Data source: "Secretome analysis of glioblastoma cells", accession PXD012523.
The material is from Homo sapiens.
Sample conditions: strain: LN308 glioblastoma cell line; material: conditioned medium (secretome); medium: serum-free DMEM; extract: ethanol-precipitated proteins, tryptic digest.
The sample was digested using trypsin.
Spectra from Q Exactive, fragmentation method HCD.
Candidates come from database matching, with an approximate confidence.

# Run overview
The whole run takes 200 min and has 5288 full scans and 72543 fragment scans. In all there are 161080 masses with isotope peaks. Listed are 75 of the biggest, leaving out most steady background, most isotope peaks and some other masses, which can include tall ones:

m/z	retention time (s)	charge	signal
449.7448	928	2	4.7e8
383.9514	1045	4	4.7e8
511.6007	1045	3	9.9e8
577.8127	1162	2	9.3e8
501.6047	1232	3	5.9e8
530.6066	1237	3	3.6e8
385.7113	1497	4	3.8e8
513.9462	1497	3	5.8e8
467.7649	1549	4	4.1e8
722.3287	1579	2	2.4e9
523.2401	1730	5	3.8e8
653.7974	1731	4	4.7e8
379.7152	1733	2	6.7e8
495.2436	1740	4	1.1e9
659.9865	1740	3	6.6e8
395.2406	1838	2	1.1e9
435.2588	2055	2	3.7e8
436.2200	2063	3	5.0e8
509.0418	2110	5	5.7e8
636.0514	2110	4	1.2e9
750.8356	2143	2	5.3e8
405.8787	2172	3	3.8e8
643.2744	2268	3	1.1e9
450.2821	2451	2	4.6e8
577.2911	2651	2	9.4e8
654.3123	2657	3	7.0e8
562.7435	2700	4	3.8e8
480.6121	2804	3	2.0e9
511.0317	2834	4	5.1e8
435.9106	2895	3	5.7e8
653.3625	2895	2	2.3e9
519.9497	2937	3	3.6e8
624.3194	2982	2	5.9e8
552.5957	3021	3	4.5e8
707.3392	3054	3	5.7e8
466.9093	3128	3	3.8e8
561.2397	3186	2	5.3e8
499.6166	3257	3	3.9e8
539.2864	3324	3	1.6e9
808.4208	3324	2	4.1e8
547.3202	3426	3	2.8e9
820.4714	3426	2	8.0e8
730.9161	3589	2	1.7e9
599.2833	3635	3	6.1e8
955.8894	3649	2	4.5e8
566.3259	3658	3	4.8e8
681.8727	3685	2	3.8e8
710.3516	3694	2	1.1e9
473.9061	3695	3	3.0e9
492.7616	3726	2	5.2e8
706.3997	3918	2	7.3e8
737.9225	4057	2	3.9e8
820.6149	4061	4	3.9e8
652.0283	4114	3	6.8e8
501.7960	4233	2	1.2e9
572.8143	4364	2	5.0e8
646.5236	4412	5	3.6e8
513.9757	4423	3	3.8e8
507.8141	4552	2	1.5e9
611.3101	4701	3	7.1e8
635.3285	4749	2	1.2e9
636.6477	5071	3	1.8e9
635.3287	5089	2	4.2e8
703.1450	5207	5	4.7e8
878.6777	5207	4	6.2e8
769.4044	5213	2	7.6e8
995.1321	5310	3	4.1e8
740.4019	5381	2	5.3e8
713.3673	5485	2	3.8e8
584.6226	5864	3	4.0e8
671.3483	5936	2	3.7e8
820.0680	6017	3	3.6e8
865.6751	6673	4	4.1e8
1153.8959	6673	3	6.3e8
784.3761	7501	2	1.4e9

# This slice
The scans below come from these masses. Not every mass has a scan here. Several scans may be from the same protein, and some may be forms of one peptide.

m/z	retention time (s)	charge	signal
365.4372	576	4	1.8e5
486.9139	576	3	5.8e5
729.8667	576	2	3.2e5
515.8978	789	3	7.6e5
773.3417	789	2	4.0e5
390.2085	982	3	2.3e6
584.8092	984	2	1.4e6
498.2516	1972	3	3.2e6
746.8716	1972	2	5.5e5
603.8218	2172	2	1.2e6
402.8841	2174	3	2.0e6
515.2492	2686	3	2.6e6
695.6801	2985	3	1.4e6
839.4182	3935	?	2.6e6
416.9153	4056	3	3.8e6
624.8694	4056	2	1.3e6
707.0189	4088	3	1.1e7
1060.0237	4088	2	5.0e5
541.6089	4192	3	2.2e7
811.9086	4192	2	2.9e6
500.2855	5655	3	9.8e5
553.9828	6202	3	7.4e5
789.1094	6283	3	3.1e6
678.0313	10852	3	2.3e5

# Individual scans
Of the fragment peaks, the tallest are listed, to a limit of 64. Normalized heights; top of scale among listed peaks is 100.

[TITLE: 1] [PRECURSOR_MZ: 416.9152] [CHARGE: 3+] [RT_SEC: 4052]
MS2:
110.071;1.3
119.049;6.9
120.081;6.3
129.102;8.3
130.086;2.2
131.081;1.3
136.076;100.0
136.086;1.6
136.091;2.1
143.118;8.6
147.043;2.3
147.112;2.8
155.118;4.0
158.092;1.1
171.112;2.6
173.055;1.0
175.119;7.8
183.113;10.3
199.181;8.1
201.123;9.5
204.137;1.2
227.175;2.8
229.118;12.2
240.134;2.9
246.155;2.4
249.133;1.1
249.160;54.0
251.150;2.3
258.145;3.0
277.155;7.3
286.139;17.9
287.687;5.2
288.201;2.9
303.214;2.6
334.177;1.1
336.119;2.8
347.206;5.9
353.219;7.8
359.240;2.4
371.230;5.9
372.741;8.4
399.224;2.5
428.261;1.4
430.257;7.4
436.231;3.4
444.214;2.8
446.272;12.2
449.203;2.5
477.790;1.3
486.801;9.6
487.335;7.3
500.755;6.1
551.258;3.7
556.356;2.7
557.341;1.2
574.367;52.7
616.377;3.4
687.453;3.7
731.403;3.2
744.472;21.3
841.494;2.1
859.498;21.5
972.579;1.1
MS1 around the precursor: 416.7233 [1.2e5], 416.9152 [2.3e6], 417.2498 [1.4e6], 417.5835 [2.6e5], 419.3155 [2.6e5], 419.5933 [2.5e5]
Putative IDs:
1) YILDGISALRK	confident
Protein: Interleukin-6 (IL6, P05231)
Ion assignments: 129.102 is y1-H2O | 130.086 is y1-NH3 | 136.076 is Y immonium | 143.118 is int GI-CO | 147.112 is y1 | 171.112 is int GI | 173.055 is int DG | 183.113 is int IS-H2O | 199.181 is int IL-CO | 201.123 is int IS | 227.175 is int IL | 229.118 is int LD | 240.134 is int GIS-H2O | 249.160 is a2 | 258.145 is int GIS | 277.155 is b2 | 286.139 is int LDG | 287.687 is y5^2 | 303.214 is y2 | 372.741 is y7^2 | 399.224 is int ILDG | 428.261 is int SALR | 430.257 is y8^2 | 477.790 is y9-H2O^2 | 486.801 is y9^2 | 487.335 is y4 | 556.356 is y5-H2O | 557.341 is y5-NH3 | 574.367 is y5 | 687.453 is y6 | 744.472 is y7 | 841.494 is y8-H2O | 859.498 is y8 | 972.579 is y9

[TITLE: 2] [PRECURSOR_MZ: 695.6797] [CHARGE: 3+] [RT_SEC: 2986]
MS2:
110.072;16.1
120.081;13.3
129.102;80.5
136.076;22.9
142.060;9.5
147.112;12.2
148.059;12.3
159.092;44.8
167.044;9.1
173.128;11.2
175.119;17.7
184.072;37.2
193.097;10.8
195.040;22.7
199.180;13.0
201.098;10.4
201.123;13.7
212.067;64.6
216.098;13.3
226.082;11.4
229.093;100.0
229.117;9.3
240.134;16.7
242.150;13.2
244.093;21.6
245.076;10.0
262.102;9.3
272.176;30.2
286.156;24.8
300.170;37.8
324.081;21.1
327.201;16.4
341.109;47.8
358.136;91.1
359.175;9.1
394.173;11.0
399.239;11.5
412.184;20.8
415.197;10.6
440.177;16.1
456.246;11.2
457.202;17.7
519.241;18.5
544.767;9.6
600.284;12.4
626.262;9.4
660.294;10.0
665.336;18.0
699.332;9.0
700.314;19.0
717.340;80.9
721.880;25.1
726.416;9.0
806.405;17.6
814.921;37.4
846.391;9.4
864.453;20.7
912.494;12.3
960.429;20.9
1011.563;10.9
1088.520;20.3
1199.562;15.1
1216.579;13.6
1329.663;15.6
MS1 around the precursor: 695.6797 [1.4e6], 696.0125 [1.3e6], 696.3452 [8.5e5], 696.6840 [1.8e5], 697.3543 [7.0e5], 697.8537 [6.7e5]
Putative IDs:
1) NNEVWLIQKNEPTKENE	confident
Protein: Heme-binding protein 2 (HEBP2, Q9Y5Z4)
Ion assignments: 148.059 is y1 | 159.092 is W immonium | 201.098 is a2 | 201.123 is int EV-CO | 212.067 is b2-NH3 | 229.093 is b2 | 229.117 is int EV | 242.150 is int IQ | 244.093 is y2-H2O | 245.076 is y2-NH3 | 262.102 is y2 | 272.176 is int WL-CO | 286.156 is int VW | 300.170 is int WL | 327.201 is int PTK | 341.109 is b3-NH3 | 358.136 is b3 | 359.175 is y6^2 | 399.239 is int VWL | 415.197 is int EVW | 440.177 is b4-NH3 | 456.246 is int EPTK | 457.202 is b4 | 519.241 is y4 | 544.767 is y9^2 | 600.284 is y10-NH3^2 | 626.262 is b5-NH3 | 665.336 is y11^2 | 699.332 is y6-H2O | 700.314 is y6-NH3 | 717.340 is y6 | 721.880 is y12^2 | 806.405 is y13-NH3^2 | 814.921 is y13^2 | 846.391 is y7 | 864.453 is y14^2 | 960.429 is y8 | 1088.520 is y9 | 1199.562 is y10-NH3 | 1216.579 is y10 | 1329.663 is y11

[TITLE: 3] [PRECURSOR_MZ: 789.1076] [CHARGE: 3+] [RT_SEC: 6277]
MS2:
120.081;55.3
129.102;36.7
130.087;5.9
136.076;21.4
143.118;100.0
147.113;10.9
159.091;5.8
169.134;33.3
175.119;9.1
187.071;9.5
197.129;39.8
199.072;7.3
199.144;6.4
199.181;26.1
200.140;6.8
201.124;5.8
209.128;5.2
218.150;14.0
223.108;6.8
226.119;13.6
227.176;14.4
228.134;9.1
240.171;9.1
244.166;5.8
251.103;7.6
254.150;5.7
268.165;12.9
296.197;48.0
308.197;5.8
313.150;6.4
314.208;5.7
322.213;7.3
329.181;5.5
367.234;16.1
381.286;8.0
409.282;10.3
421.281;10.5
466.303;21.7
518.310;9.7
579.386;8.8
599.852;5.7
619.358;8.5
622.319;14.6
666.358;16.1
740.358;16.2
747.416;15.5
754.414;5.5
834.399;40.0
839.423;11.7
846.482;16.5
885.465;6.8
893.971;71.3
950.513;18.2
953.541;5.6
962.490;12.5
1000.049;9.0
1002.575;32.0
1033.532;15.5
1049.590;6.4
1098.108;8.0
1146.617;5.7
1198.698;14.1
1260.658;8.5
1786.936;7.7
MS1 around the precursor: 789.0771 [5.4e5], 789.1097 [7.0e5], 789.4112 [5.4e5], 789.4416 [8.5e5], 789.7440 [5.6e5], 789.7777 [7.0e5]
Putative IDs:
1) (+57.02)-LPVVLPQSTLNLAKPDFGAEAK	leaning
Protein: Serine protease 23 (PRSS23, O95084), if the peptide is right
Ion assignments: 120.081 is F immonium | 129.102 is y1-H2O | 130.087 is y1-NH3 | 143.118 is a1 | 147.113 is y1 | 169.134 is int PV-CO | 197.129 is int PV | 199.144 is int VV | 200.140 is y2-H2O | 201.124 is y2-NH3 | 218.150 is y2 | 226.119 is int PQ | 228.134 is int LN | 240.171 is a2 | 268.165 is b2 | 296.197 is int PVV | 313.150 is int PQS | 329.181 is y3-H2O | 367.234 is b3 | 409.282 is int PVVL | 466.303 is b4 | 579.386 is b5 | 622.319 is y6 | 834.399 is y8 | 885.465 is y17-NH3^2 | 893.971 is y17^2 | 950.513 is y18^2 | 962.490 is y9 | 1000.049 is y19^2 | 1033.532 is y10 | 1049.590 is y20^2 | 1098.108 is y21^2 | 1146.617 is y11 | 1260.658 is y12 | 1786.936 is y17

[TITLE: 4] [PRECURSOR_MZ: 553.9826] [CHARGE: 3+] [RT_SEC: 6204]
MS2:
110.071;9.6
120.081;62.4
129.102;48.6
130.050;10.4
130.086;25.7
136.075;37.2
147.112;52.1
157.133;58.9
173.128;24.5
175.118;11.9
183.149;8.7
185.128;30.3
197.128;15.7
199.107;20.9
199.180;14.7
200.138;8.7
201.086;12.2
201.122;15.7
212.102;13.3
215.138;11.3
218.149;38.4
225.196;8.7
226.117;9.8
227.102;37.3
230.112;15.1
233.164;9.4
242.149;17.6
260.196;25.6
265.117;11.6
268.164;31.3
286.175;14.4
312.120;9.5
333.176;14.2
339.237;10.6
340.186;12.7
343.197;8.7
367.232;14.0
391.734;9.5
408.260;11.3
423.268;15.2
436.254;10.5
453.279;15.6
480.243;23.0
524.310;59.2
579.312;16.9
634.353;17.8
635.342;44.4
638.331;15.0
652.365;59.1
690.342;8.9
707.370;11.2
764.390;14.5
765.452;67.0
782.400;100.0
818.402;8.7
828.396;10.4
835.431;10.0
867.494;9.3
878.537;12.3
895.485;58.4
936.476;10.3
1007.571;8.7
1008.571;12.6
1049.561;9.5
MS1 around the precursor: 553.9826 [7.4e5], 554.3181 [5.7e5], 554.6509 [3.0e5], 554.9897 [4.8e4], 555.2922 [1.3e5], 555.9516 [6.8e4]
Putative IDs:
1) (+26.02)-KGIQAEEILQTYLK	leaning
Protein: Guanylate-binding protein 1 (GBP1, P32455) (or a close relative), if the peptide is right
Ion assignments: 129.102 is y1-H2O | 130.086 is y1-NH3 | 136.075 is Y immonium | 147.112 is y1 | 201.086 is int AE | 212.102 is int QT-H2O | 230.112 is int QT | 242.149 is int IQ | 260.196 is y2 | 265.117 is int TY | 343.197 is int LQT | 436.254 is b4-NH3 | 453.279 is b4 | 524.310 is b5 | 634.353 is y5-H2O | 635.342 is b6-H2O | 652.365 is y5 | 764.390 is b7-H2O | 765.452 is y6 | 782.400 is b7 | 867.494 is a8 | 878.537 is y7 | 895.485 is b8 | 1007.571 is y8 | 1008.571 is b9

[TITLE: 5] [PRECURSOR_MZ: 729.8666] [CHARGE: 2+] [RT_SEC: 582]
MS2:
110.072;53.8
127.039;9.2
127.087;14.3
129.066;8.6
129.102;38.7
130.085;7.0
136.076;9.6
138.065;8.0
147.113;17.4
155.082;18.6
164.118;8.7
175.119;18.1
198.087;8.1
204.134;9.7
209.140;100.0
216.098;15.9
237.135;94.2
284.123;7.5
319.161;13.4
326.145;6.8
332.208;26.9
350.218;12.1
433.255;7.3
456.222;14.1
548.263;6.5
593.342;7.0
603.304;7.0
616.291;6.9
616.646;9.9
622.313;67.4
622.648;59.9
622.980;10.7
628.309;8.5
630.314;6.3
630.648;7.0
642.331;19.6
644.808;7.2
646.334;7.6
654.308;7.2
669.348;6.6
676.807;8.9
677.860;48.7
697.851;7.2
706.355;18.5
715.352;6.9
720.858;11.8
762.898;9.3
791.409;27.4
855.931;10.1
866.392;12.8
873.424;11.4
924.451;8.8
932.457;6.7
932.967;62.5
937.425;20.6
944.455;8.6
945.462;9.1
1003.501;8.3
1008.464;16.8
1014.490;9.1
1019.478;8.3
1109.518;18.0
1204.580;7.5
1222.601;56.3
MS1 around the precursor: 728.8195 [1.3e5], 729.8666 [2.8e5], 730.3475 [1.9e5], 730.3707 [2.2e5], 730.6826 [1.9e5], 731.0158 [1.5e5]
Putative IDs:
1) HVLTAAHC(+57.02)IHDGK	confident
Protein: Serine protease 23 (PRSS23, O95084)
Ion assignments: 110.072 is H immonium | 129.102 is y1-H2O | 130.085 is y1-NH3 | 147.113 is y1 | 204.134 is y2 | 209.140 is a2 | 237.135 is b2 | 319.161 is y3 | 332.208 is b3-H2O | 350.218 is b3 | 433.255 is b4-H2O | 456.222 is y4 | 593.342 is b6 | 628.309 is b11^2 | 720.858 is parent-H2O^2 | 866.392 is y7 | 937.425 is y8 | 1003.501 is b9 | 1008.464 is y9 | 1109.518 is y10 | 1204.580 is y11-H2O | 1222.601 is y11

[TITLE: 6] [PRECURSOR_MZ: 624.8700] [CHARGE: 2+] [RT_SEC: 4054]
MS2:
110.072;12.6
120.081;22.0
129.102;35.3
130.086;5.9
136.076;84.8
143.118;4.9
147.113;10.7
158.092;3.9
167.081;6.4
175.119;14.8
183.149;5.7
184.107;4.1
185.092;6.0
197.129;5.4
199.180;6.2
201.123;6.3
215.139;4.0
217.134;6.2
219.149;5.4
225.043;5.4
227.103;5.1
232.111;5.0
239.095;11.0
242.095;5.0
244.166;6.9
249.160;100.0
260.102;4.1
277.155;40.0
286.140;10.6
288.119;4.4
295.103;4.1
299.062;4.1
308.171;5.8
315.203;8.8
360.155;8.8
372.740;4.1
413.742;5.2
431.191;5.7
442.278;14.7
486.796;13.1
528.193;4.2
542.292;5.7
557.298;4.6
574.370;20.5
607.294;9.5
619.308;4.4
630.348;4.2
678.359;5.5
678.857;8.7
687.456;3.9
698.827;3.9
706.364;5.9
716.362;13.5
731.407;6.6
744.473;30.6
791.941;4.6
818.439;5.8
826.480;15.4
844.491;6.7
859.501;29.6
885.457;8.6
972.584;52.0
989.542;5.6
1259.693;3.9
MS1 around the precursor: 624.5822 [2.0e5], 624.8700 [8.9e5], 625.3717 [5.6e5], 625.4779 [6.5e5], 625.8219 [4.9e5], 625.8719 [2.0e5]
Same neutral mass as scan 1, at another charge and at about the same time. The peaks in common include that scan's y1, y5, y6, y7, y7^2, y8, y9 and y9^2.
Putative IDs:
1) YILDGISALRK	confident
Protein: Interleukin-6 (IL6, P05231)
Ion assignments: 129.102 is y1-H2O | 130.086 is y1-NH3 | 136.076 is Y immonium | 147.113 is y1 | 201.123 is int IS | 249.160 is a2 | 277.155 is b2 | 286.140 is int LDG | 372.740 is y7^2 | 486.796 is y9^2 | 574.370 is y5 | 687.456 is y6 | 744.473 is y7 | 859.501 is y8 | 972.584 is y9

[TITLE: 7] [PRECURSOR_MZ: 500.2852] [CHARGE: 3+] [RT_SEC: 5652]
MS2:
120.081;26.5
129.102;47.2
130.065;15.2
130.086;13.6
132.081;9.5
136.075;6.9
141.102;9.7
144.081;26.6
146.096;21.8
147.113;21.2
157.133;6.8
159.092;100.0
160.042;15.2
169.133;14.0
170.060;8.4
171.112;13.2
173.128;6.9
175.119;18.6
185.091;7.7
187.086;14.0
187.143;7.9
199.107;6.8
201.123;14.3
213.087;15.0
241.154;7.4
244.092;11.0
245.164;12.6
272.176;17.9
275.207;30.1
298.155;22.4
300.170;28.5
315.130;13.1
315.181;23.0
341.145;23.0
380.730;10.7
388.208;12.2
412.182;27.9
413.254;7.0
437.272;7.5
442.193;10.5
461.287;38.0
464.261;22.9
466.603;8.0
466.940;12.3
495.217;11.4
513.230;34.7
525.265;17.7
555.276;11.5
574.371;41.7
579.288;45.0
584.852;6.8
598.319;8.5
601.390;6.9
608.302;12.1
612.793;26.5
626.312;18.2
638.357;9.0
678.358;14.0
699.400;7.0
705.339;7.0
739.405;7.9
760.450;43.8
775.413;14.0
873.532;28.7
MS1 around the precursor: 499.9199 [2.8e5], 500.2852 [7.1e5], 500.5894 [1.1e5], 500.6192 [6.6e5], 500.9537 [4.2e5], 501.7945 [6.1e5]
Putative IDs:
1) TPDQAILWLWKK	confident
Protein: Sulfhydryl oxidase 2 (QSOX2, Q6ZRP7)
Ion assignments: 129.102 is y1-H2O | 130.086 is y1-NH3 | 147.113 is y1 | 159.092 is W immonium | 171.112 is a2 | 199.107 is b2 | 275.207 is y2 | 315.130 is int DQA | 341.145 is int PDQ | 380.730 is y5^2 | 412.182 is int PDQA | 413.254 is int ILW | 437.272 is y6^2 | 442.193 is b4 | 461.287 is y3 | 466.603 is y11^3 | 466.940 is y11^3 isotope | 495.217 is b5-H2O | 513.230 is b5 | 525.265 is int PDQAI | 574.371 is y4 | 584.852 is y9-NH3^2 | 598.319 is a6 | 608.302 is b6-H2O | 626.312 is b6 | 699.400 is y11^2 | 739.405 is b7 | 760.450 is y5 | 873.532 is y6

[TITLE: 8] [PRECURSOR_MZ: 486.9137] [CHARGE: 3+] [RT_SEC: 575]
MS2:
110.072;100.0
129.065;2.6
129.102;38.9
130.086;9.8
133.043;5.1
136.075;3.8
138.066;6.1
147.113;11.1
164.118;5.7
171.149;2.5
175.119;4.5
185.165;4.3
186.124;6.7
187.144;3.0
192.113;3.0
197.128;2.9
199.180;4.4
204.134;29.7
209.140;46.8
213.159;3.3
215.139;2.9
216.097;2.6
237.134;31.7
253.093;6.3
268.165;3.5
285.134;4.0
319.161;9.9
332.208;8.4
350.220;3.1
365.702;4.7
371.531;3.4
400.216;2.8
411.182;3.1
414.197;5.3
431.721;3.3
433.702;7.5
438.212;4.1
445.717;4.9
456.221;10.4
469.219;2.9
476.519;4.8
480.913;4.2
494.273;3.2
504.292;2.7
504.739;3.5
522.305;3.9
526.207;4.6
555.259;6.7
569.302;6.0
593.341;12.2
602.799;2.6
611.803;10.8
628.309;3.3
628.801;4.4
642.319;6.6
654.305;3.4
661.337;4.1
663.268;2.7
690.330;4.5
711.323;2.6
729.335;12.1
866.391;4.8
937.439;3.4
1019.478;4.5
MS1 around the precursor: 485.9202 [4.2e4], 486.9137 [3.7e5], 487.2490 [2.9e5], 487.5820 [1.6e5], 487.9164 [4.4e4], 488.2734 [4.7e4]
The same neutral mass as scan 5, in a different charge state and at about the same time. Shared peaks include scan 5's b6, b11^2, y1, y2, y3, y4, y7 and y8.
Putative IDs:
1) HVLTAAHC(+57.02)IHDGK	confident
Protein: Serine protease 23 (PRSS23, O95084)
Ion assignments: 110.072 is H immonium | 129.102 is y1-H2O | 130.086 is y1-NH3 | 133.043 is C(cam) immonium | 147.113 is y1 | 185.165 is int VL-CO | 186.124 is y2-H2O | 187.144 is int LT-CO | 197.128 is int LT-H2O | 204.134 is y2 | 209.140 is a2 | 213.159 is int VL | 215.139 is int LT | 237.134 is b2 | 253.093 is int HD | 319.161 is y3 | 332.208 is b3-H2O | 350.220 is b3 | 365.702 is b7^2 | 411.182 is int HC(+57.02)I | 433.702 is y7^2 | 438.212 is y4-H2O | 445.717 is b8^2 | 456.221 is y4 | 469.219 is y8^2 | 480.913 is parent-H2O^3 | 504.292 is b5-H2O | 504.739 is y9^2 | 522.305 is b5 | 526.207 is int C(+57.02)IHD | 555.259 is y10^2 | 569.302 is y5 | 593.341 is b6 | 602.799 is y11-H2O^2 | 611.803 is y11^2 | 628.309 is b11^2 | 661.337 is y12^2 | 711.323 is y6-H2O | 729.335 is y6 | 866.391 is y7 | 937.439 is y8

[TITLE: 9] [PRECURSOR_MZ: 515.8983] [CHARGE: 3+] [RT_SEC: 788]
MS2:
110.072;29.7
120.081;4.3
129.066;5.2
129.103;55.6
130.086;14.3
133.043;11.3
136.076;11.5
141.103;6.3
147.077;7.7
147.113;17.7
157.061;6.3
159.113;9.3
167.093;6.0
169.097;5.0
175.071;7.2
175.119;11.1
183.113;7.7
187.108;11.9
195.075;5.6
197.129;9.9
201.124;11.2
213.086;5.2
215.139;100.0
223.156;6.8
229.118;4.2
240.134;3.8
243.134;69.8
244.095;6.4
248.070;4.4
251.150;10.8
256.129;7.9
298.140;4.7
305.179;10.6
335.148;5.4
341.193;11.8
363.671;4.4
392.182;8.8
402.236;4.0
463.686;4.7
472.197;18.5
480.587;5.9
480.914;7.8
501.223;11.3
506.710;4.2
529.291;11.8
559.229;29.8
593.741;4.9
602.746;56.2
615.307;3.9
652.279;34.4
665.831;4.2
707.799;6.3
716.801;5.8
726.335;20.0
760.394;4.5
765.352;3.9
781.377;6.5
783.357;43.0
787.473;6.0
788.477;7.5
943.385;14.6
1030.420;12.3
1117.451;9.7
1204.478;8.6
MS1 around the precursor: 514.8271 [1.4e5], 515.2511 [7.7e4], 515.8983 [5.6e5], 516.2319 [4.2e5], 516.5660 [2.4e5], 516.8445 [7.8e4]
Putative IDs:
1) LEVSSSC(+57.02)GPQC(+57.02)H(+57.02)K	fairly confident
Protein: Serine protease 23 (PRSS23, O95084)
Ion assignments: 110.072 is H immonium | 129.103 is y1-H2O | 130.086 is y1-NH3 | 133.043 is C(cam) immonium | 147.077 is int SS-CO | 147.113 is y1 | 157.061 is int SS-H2O | 159.113 is int VS-CO | 169.097 is int VS-H2O | 175.071 is int SS | 187.108 is int VS | 201.124 is int EV-CO | 215.139 is a2 | 229.118 is int EV | 243.134 is b2 | 248.070 is int SC(+57.02) | 341.193 is y2 | 363.671 is y5^2 | 392.182 is y6^2 | 463.686 is y7-NH3^2 | 472.197 is y7^2 | 501.223 is y3 | 506.710 is y8-H2O^2 | 559.229 is y9^2 | 593.741 is y10-H2O^2 | 602.746 is y10^2 | 652.279 is y11^2 | 707.799 is y12-H2O^2 | 716.801 is y12^2 | 726.335 is y5 | 783.357 is y6 | 943.385 is y7 | 1030.420 is y8 | 1117.451 is y9 | 1204.478 is y10

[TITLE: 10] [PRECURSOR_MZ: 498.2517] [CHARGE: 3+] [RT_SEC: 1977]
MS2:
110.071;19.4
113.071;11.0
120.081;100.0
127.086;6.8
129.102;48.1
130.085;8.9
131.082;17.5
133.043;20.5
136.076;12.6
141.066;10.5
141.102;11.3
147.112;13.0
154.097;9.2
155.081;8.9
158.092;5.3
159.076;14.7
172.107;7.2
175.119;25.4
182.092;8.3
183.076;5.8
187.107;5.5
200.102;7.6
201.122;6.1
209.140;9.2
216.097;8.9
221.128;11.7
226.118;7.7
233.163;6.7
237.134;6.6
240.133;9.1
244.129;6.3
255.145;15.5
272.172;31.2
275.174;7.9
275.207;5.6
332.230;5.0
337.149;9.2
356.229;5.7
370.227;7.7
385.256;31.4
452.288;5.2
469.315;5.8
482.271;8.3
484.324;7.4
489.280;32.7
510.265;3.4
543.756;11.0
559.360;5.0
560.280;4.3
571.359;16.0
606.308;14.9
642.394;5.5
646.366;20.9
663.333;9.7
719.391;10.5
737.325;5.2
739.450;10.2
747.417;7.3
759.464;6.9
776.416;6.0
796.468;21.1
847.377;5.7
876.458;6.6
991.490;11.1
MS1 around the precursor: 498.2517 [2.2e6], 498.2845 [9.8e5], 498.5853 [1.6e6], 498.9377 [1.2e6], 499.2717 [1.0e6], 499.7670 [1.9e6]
Putative IDs:
1) GTSQKDETFNLPR	confident
Protein: Guanylate-binding protein 1 (GBP1, P32455)
Ion assignments: 120.081 is F immonium | 131.082 is a2 | 141.066 is b2-H2O | 158.092 is y1-NH3 | 159.076 is b2 | 175.119 is y1 | 255.145 is y2-NH3 | 272.172 is y2 | 385.256 is y3 | 482.271 is y4-NH3 | 646.366 is y5 | 747.417 is y6 | 847.377 is b8 | 876.458 is y7 | 991.490 is y8

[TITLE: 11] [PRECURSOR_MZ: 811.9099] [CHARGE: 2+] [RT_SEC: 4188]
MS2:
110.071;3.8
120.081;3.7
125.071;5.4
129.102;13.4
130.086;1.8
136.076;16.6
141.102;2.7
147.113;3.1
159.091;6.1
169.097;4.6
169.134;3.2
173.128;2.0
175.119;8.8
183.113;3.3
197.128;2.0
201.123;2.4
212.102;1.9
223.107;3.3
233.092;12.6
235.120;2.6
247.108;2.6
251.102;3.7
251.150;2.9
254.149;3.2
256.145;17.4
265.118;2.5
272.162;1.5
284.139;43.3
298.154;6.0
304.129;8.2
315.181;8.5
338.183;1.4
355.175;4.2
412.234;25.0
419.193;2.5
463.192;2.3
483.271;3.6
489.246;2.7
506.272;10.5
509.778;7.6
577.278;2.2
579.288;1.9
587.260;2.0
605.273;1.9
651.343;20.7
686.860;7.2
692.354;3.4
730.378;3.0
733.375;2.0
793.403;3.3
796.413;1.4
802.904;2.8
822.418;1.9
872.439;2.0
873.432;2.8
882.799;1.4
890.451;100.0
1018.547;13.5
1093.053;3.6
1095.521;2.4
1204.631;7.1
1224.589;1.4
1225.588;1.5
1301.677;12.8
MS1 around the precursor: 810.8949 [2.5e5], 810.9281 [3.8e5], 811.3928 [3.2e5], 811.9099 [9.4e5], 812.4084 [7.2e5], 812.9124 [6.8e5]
Putative IDs:
1) YSAPWKPTWPAYR	confident
Protein: Serine protease 23 (PRSS23, O95084)
Ion assignments: 136.076 is Y immonium | 141.102 is int AP-CO | 159.091 is W immonium | 169.097 is int AP | 175.119 is y1 | 223.107 is a2 | 233.092 is b2-H2O | 251.102 is b2 | 256.145 is int PW-CO | 284.139 is int PW | 304.129 is b3-H2O | 315.181 is int WK | 338.183 is y2 | 355.175 is int APW | 412.234 is int PWK | 419.193 is b4 | 483.271 is int APWK | 489.246 is y4-NH3 | 506.272 is y4 | 509.778 is y8^2 | 577.278 is a5 | 587.260 is b5-H2O | 605.273 is b5 | 651.343 is y10^2 | 686.860 is y11^2 | 692.354 is y5 | 730.378 is y12^2 | 793.403 is y6 | 796.413 is int PWKPTW | 802.904 is parent-H2O^2 | 872.439 is y7-H2O | 873.432 is y7-NH3 | 890.451 is y7 | 1018.547 is y8 | 1204.631 is y9 | 1301.677 is y10

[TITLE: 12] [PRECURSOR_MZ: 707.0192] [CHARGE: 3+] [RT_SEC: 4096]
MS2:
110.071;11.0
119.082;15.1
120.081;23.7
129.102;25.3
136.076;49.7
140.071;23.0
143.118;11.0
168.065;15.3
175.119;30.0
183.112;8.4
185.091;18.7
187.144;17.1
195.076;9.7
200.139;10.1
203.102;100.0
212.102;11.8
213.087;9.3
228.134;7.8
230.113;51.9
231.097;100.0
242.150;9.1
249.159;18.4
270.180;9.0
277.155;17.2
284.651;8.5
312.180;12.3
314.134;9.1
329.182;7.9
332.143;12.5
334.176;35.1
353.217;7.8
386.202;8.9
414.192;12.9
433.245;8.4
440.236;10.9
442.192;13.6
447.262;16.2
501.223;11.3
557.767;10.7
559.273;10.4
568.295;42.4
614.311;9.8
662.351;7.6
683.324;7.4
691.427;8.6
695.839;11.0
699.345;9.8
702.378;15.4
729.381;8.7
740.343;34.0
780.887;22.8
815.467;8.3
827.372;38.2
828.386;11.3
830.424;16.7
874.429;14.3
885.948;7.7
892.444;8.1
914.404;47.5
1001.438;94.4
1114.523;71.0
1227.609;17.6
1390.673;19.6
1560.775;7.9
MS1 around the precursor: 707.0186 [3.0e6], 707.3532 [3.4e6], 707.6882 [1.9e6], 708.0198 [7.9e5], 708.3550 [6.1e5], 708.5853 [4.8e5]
Putative IDs:
1) TETQVGIYILSSSGDGAQHR	confident
Protein: Serine protease 23 (PRSS23, O95084)
Ion assignments: 110.071 is H immonium | 136.076 is Y immonium | 175.119 is y1 | 200.139 is int QV-CO | 203.102 is a2 | 212.102 is int TQ-H2O | 213.087 is b2-H2O | 228.134 is int QV | 230.113 is int TQ | 231.097 is b2 | 249.159 is int IY-CO | 270.180 is int VGI | 277.155 is int IY | 284.651 is y5^2 | 312.180 is y2 | 314.134 is b3-H2O | 329.182 is int TQV | 332.143 is b3 | 334.176 is int GIY | 386.202 is int TQVG | 414.192 is y8^2 | 433.245 is int VGIY | 440.236 is y3 | 442.192 is b4-H2O | 447.262 is int GIYI | 501.223 is y10^2 | 557.767 is y11^2 | 559.273 is b5 | 568.295 is y5 | 614.311 is y12^2 | 683.324 is y6 | 695.839 is y13^2 | 729.381 is b7 | 740.343 is y7 | 780.887 is y15^2 | 827.372 is y8 | 830.424 is y16^2 | 874.429 is b8-H2O | 885.948 is y17-NH3^2 | 892.444 is b8 | 914.404 is y9 | 1001.438 is y10 | 1114.523 is y11 | 1227.609 is y12 | 1390.673 is y13 | 1560.775 is y15

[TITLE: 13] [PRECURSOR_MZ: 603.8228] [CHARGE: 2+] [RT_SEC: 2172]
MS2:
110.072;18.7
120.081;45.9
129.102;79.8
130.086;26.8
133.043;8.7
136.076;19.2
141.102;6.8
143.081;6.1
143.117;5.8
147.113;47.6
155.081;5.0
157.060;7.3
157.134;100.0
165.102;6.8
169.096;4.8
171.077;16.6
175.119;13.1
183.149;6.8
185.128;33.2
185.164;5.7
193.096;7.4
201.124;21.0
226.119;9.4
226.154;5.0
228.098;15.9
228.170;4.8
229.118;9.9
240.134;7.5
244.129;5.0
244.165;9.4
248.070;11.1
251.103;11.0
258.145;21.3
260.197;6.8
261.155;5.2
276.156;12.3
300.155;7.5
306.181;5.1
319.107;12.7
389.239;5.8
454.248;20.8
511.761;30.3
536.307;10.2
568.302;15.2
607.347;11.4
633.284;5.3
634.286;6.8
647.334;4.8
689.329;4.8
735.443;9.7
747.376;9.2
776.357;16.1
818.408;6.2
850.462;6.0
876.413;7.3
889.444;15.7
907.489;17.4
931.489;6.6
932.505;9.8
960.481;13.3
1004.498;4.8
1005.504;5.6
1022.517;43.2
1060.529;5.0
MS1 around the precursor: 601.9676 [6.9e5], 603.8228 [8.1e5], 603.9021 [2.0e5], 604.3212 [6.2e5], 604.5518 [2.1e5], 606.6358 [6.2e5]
Putative IDs:
1) ALDGDKAFLEK	confident
Protein: Sulfhydryl oxidase 2 (QSOX2, Q6ZRP7)
Ion assignments: 120.081 is F immonium | 129.102 is y1-H2O | 130.086 is y1-NH3 | 147.113 is y1 | 157.134 is a2 | 185.128 is b2 | 201.124 is int LD-CO | 229.118 is int LD | 244.129 is int DK | 258.145 is y2-H2O | 276.156 is y2 | 300.155 is b3 | 389.239 is y3 | 454.248 is y8^2 | 511.761 is y9^2 | 536.307 is y4 | 568.302 is y10^2 | 607.347 is y5 | 735.443 is y6 | 818.408 is b8 | 850.462 is y7 | 907.489 is y8 | 931.489 is b9 | 1004.498 is y9-H2O | 1005.504 is y9-H2O isotope | 1022.517 is y9 | 1060.529 is b10

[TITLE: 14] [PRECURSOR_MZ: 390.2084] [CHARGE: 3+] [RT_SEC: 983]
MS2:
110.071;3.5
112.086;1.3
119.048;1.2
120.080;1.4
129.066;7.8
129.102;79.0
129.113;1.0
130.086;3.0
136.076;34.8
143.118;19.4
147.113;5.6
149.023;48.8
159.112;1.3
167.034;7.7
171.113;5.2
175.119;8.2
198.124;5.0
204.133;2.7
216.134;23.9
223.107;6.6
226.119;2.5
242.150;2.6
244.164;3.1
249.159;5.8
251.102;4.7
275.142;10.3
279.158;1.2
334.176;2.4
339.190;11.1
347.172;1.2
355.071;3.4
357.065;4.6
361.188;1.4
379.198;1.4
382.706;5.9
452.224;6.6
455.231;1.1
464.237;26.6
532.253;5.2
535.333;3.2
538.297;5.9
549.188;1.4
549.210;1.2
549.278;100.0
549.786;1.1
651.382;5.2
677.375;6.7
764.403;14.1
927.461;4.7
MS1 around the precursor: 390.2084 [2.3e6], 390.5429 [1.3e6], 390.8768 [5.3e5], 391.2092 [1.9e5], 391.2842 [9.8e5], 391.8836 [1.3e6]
Putative IDs:
1) AGIYSKPGGYR	confident
Protein: Guanylate-binding protein 1 (GBP1, P32455)
Ion assignments: 112.086 is R-NH3 immonium | 129.066 is b2 | 129.113 is R immonium | 136.076 is Y immonium | 143.118 is int GI-CO | 171.113 is int GI | 175.119 is y1 | 198.124 is int SK-H2O | 216.134 is int SK | 223.107 is int YS-CO | 242.150 is b3 | 251.102 is int YS | 275.142 is y5^2 | 334.176 is int GIY | 339.190 is y6^2 | 379.198 is b8-NH3^2 | 382.706 is y7^2 | 452.224 is y4 | 455.231 is y8-H2O^2 | 464.237 is y8^2 | 532.253 is y5-NH3 | 549.278 is y5 | 677.375 is y6 | 764.403 is y7 | 927.461 is y8

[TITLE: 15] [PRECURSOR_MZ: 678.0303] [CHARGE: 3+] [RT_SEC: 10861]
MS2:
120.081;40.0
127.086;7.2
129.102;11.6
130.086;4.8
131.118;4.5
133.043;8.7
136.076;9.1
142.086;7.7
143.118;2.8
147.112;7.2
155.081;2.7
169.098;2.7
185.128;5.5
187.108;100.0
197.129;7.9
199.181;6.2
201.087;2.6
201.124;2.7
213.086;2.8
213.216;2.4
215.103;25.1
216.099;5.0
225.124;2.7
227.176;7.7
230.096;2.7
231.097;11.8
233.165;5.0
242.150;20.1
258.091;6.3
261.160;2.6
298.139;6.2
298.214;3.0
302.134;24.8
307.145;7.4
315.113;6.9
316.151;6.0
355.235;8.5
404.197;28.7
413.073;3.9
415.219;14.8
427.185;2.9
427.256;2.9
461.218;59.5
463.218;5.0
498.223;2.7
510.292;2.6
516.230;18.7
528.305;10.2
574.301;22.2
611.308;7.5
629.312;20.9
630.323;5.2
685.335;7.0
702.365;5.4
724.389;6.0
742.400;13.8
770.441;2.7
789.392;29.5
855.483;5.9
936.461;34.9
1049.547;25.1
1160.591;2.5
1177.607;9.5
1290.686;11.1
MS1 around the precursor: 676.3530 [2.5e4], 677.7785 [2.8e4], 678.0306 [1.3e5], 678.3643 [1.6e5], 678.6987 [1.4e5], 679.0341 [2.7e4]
Putative IDs:
1) DVTEALILQLFSQIGPC(+57.02)K	confident
Protein: Cytotoxic granule associated RNA binding protein TIA1 (TIA1, P31483)
Ion assignments: 120.081 is F immonium | 127.086 is int GP-CO | 129.102 is y1-H2O | 130.086 is y1-NH3 | 133.043 is C(cam) immonium | 147.112 is y1 | 155.081 is int GP | 185.128 is int AL | 187.108 is a2 | 199.181 is int LI-CO | 201.087 is int EA | 201.124 is int VT | 213.086 is int TE-H2O | 215.103 is b2 | 216.099 is int SQ | 227.176 is int LI | 230.096 is int PC(+57.02)-CO | 231.097 is int TE | 233.165 is int LF-CO | 242.150 is int LQ | 258.091 is int PC(+57.02) | 261.160 is int LF | 298.139 is b3-H2O | 298.214 is int ALI | 302.134 is int TEA | 307.145 is y2 | 315.113 is int GPC(+57.02) | 316.151 is b3 | 355.235 is int ILQ | 404.197 is y3 | 415.219 is int TEAL | 427.185 is b4-H2O | 427.256 is int EALI | 461.218 is y4 | 498.223 is b5-H2O | 516.230 is b5 | 574.301 is y5 | 611.308 is b6-H2O | 629.312 is b6 | 685.335 is y6-NH3 | 702.365 is y6 | 724.389 is b7-H2O | 742.400 is b7 | 789.392 is y7 | 855.483 is b8 | 936.461 is y8 | 1049.547 is y9 | 1177.607 is y10 | 1290.686 is y11

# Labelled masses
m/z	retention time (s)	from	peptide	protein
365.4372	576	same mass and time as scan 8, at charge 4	HVLTAAHC(+57.02)IHDGK	PRSS23
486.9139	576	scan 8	HVLTAAHC(+57.02)IHDGK	PRSS23
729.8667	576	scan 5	HVLTAAHC(+57.02)IHDGK	PRSS23
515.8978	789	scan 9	LEVSSSC(+57.02)GPQC(+57.02)H(+57.02)K	PRSS23
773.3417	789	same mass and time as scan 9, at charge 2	LEVSSSC(+57.02)GPQC(+57.02)H(+57.02)K	PRSS23
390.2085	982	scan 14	AGIYSKPGGYR	GBP1
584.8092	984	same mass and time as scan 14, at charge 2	AGIYSKPGGYR	GBP1
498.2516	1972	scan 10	GTSQKDETFNLPR	GBP1
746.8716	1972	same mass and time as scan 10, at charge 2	GTSQKDETFNLPR	GBP1
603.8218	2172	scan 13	ALDGDKAFLEK	QSOX2
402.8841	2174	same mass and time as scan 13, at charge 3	ALDGDKAFLEK	QSOX2
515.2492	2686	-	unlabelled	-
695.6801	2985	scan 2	NNEVWLIQKNEPTKENE	HEBP2
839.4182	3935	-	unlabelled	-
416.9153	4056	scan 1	YILDGISALRK	IL6
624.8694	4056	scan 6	YILDGISALRK	IL6
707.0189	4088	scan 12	TETQVGIYILSSSGDGAQHR	PRSS23
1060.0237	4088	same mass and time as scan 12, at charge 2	TETQVGIYILSSSGDGAQHR	PRSS23
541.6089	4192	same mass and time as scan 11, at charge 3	YSAPWKPTWPAYR	PRSS23
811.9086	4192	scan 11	YSAPWKPTWPAYR	PRSS23
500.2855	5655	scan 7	TPDQAILWLWKK	QSOX2
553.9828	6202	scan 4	(+26.02)-KGIQAEEILQTYLK (uncertain)	GBP1 (or a close relative), if the peptide is right
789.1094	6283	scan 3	(+57.02)-LPVVLPQSTLNLAKPDFGAEAK (uncertain)	PRSS23, if the peptide is right
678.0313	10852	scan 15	DVTEALILQLFSQIGPC(+57.02)K	TIA1

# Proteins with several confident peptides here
- Scans 5, 8, 9, 11 and 12: 4 peptides of Serine protease 23 (PRSS23, O95084). These scans cover residues 24-36, 59-71, 97-116 and 169-181 of its 383 residues. Scan 3 may belong here too.
- Scans 7 and 13: 2 peptides of Sulfhydryl oxidase 2 (QSOX2, Q6ZRP7). These scans cover residues 241-251 and 496-507 of its 698 residues.
- Scans 10 and 14: 2 peptides of Guanylate-binding protein 1 (GBP1, P32455). These scans cover residues 211-223 and 424-434 of its 592 residues. Scan 4 may belong here too.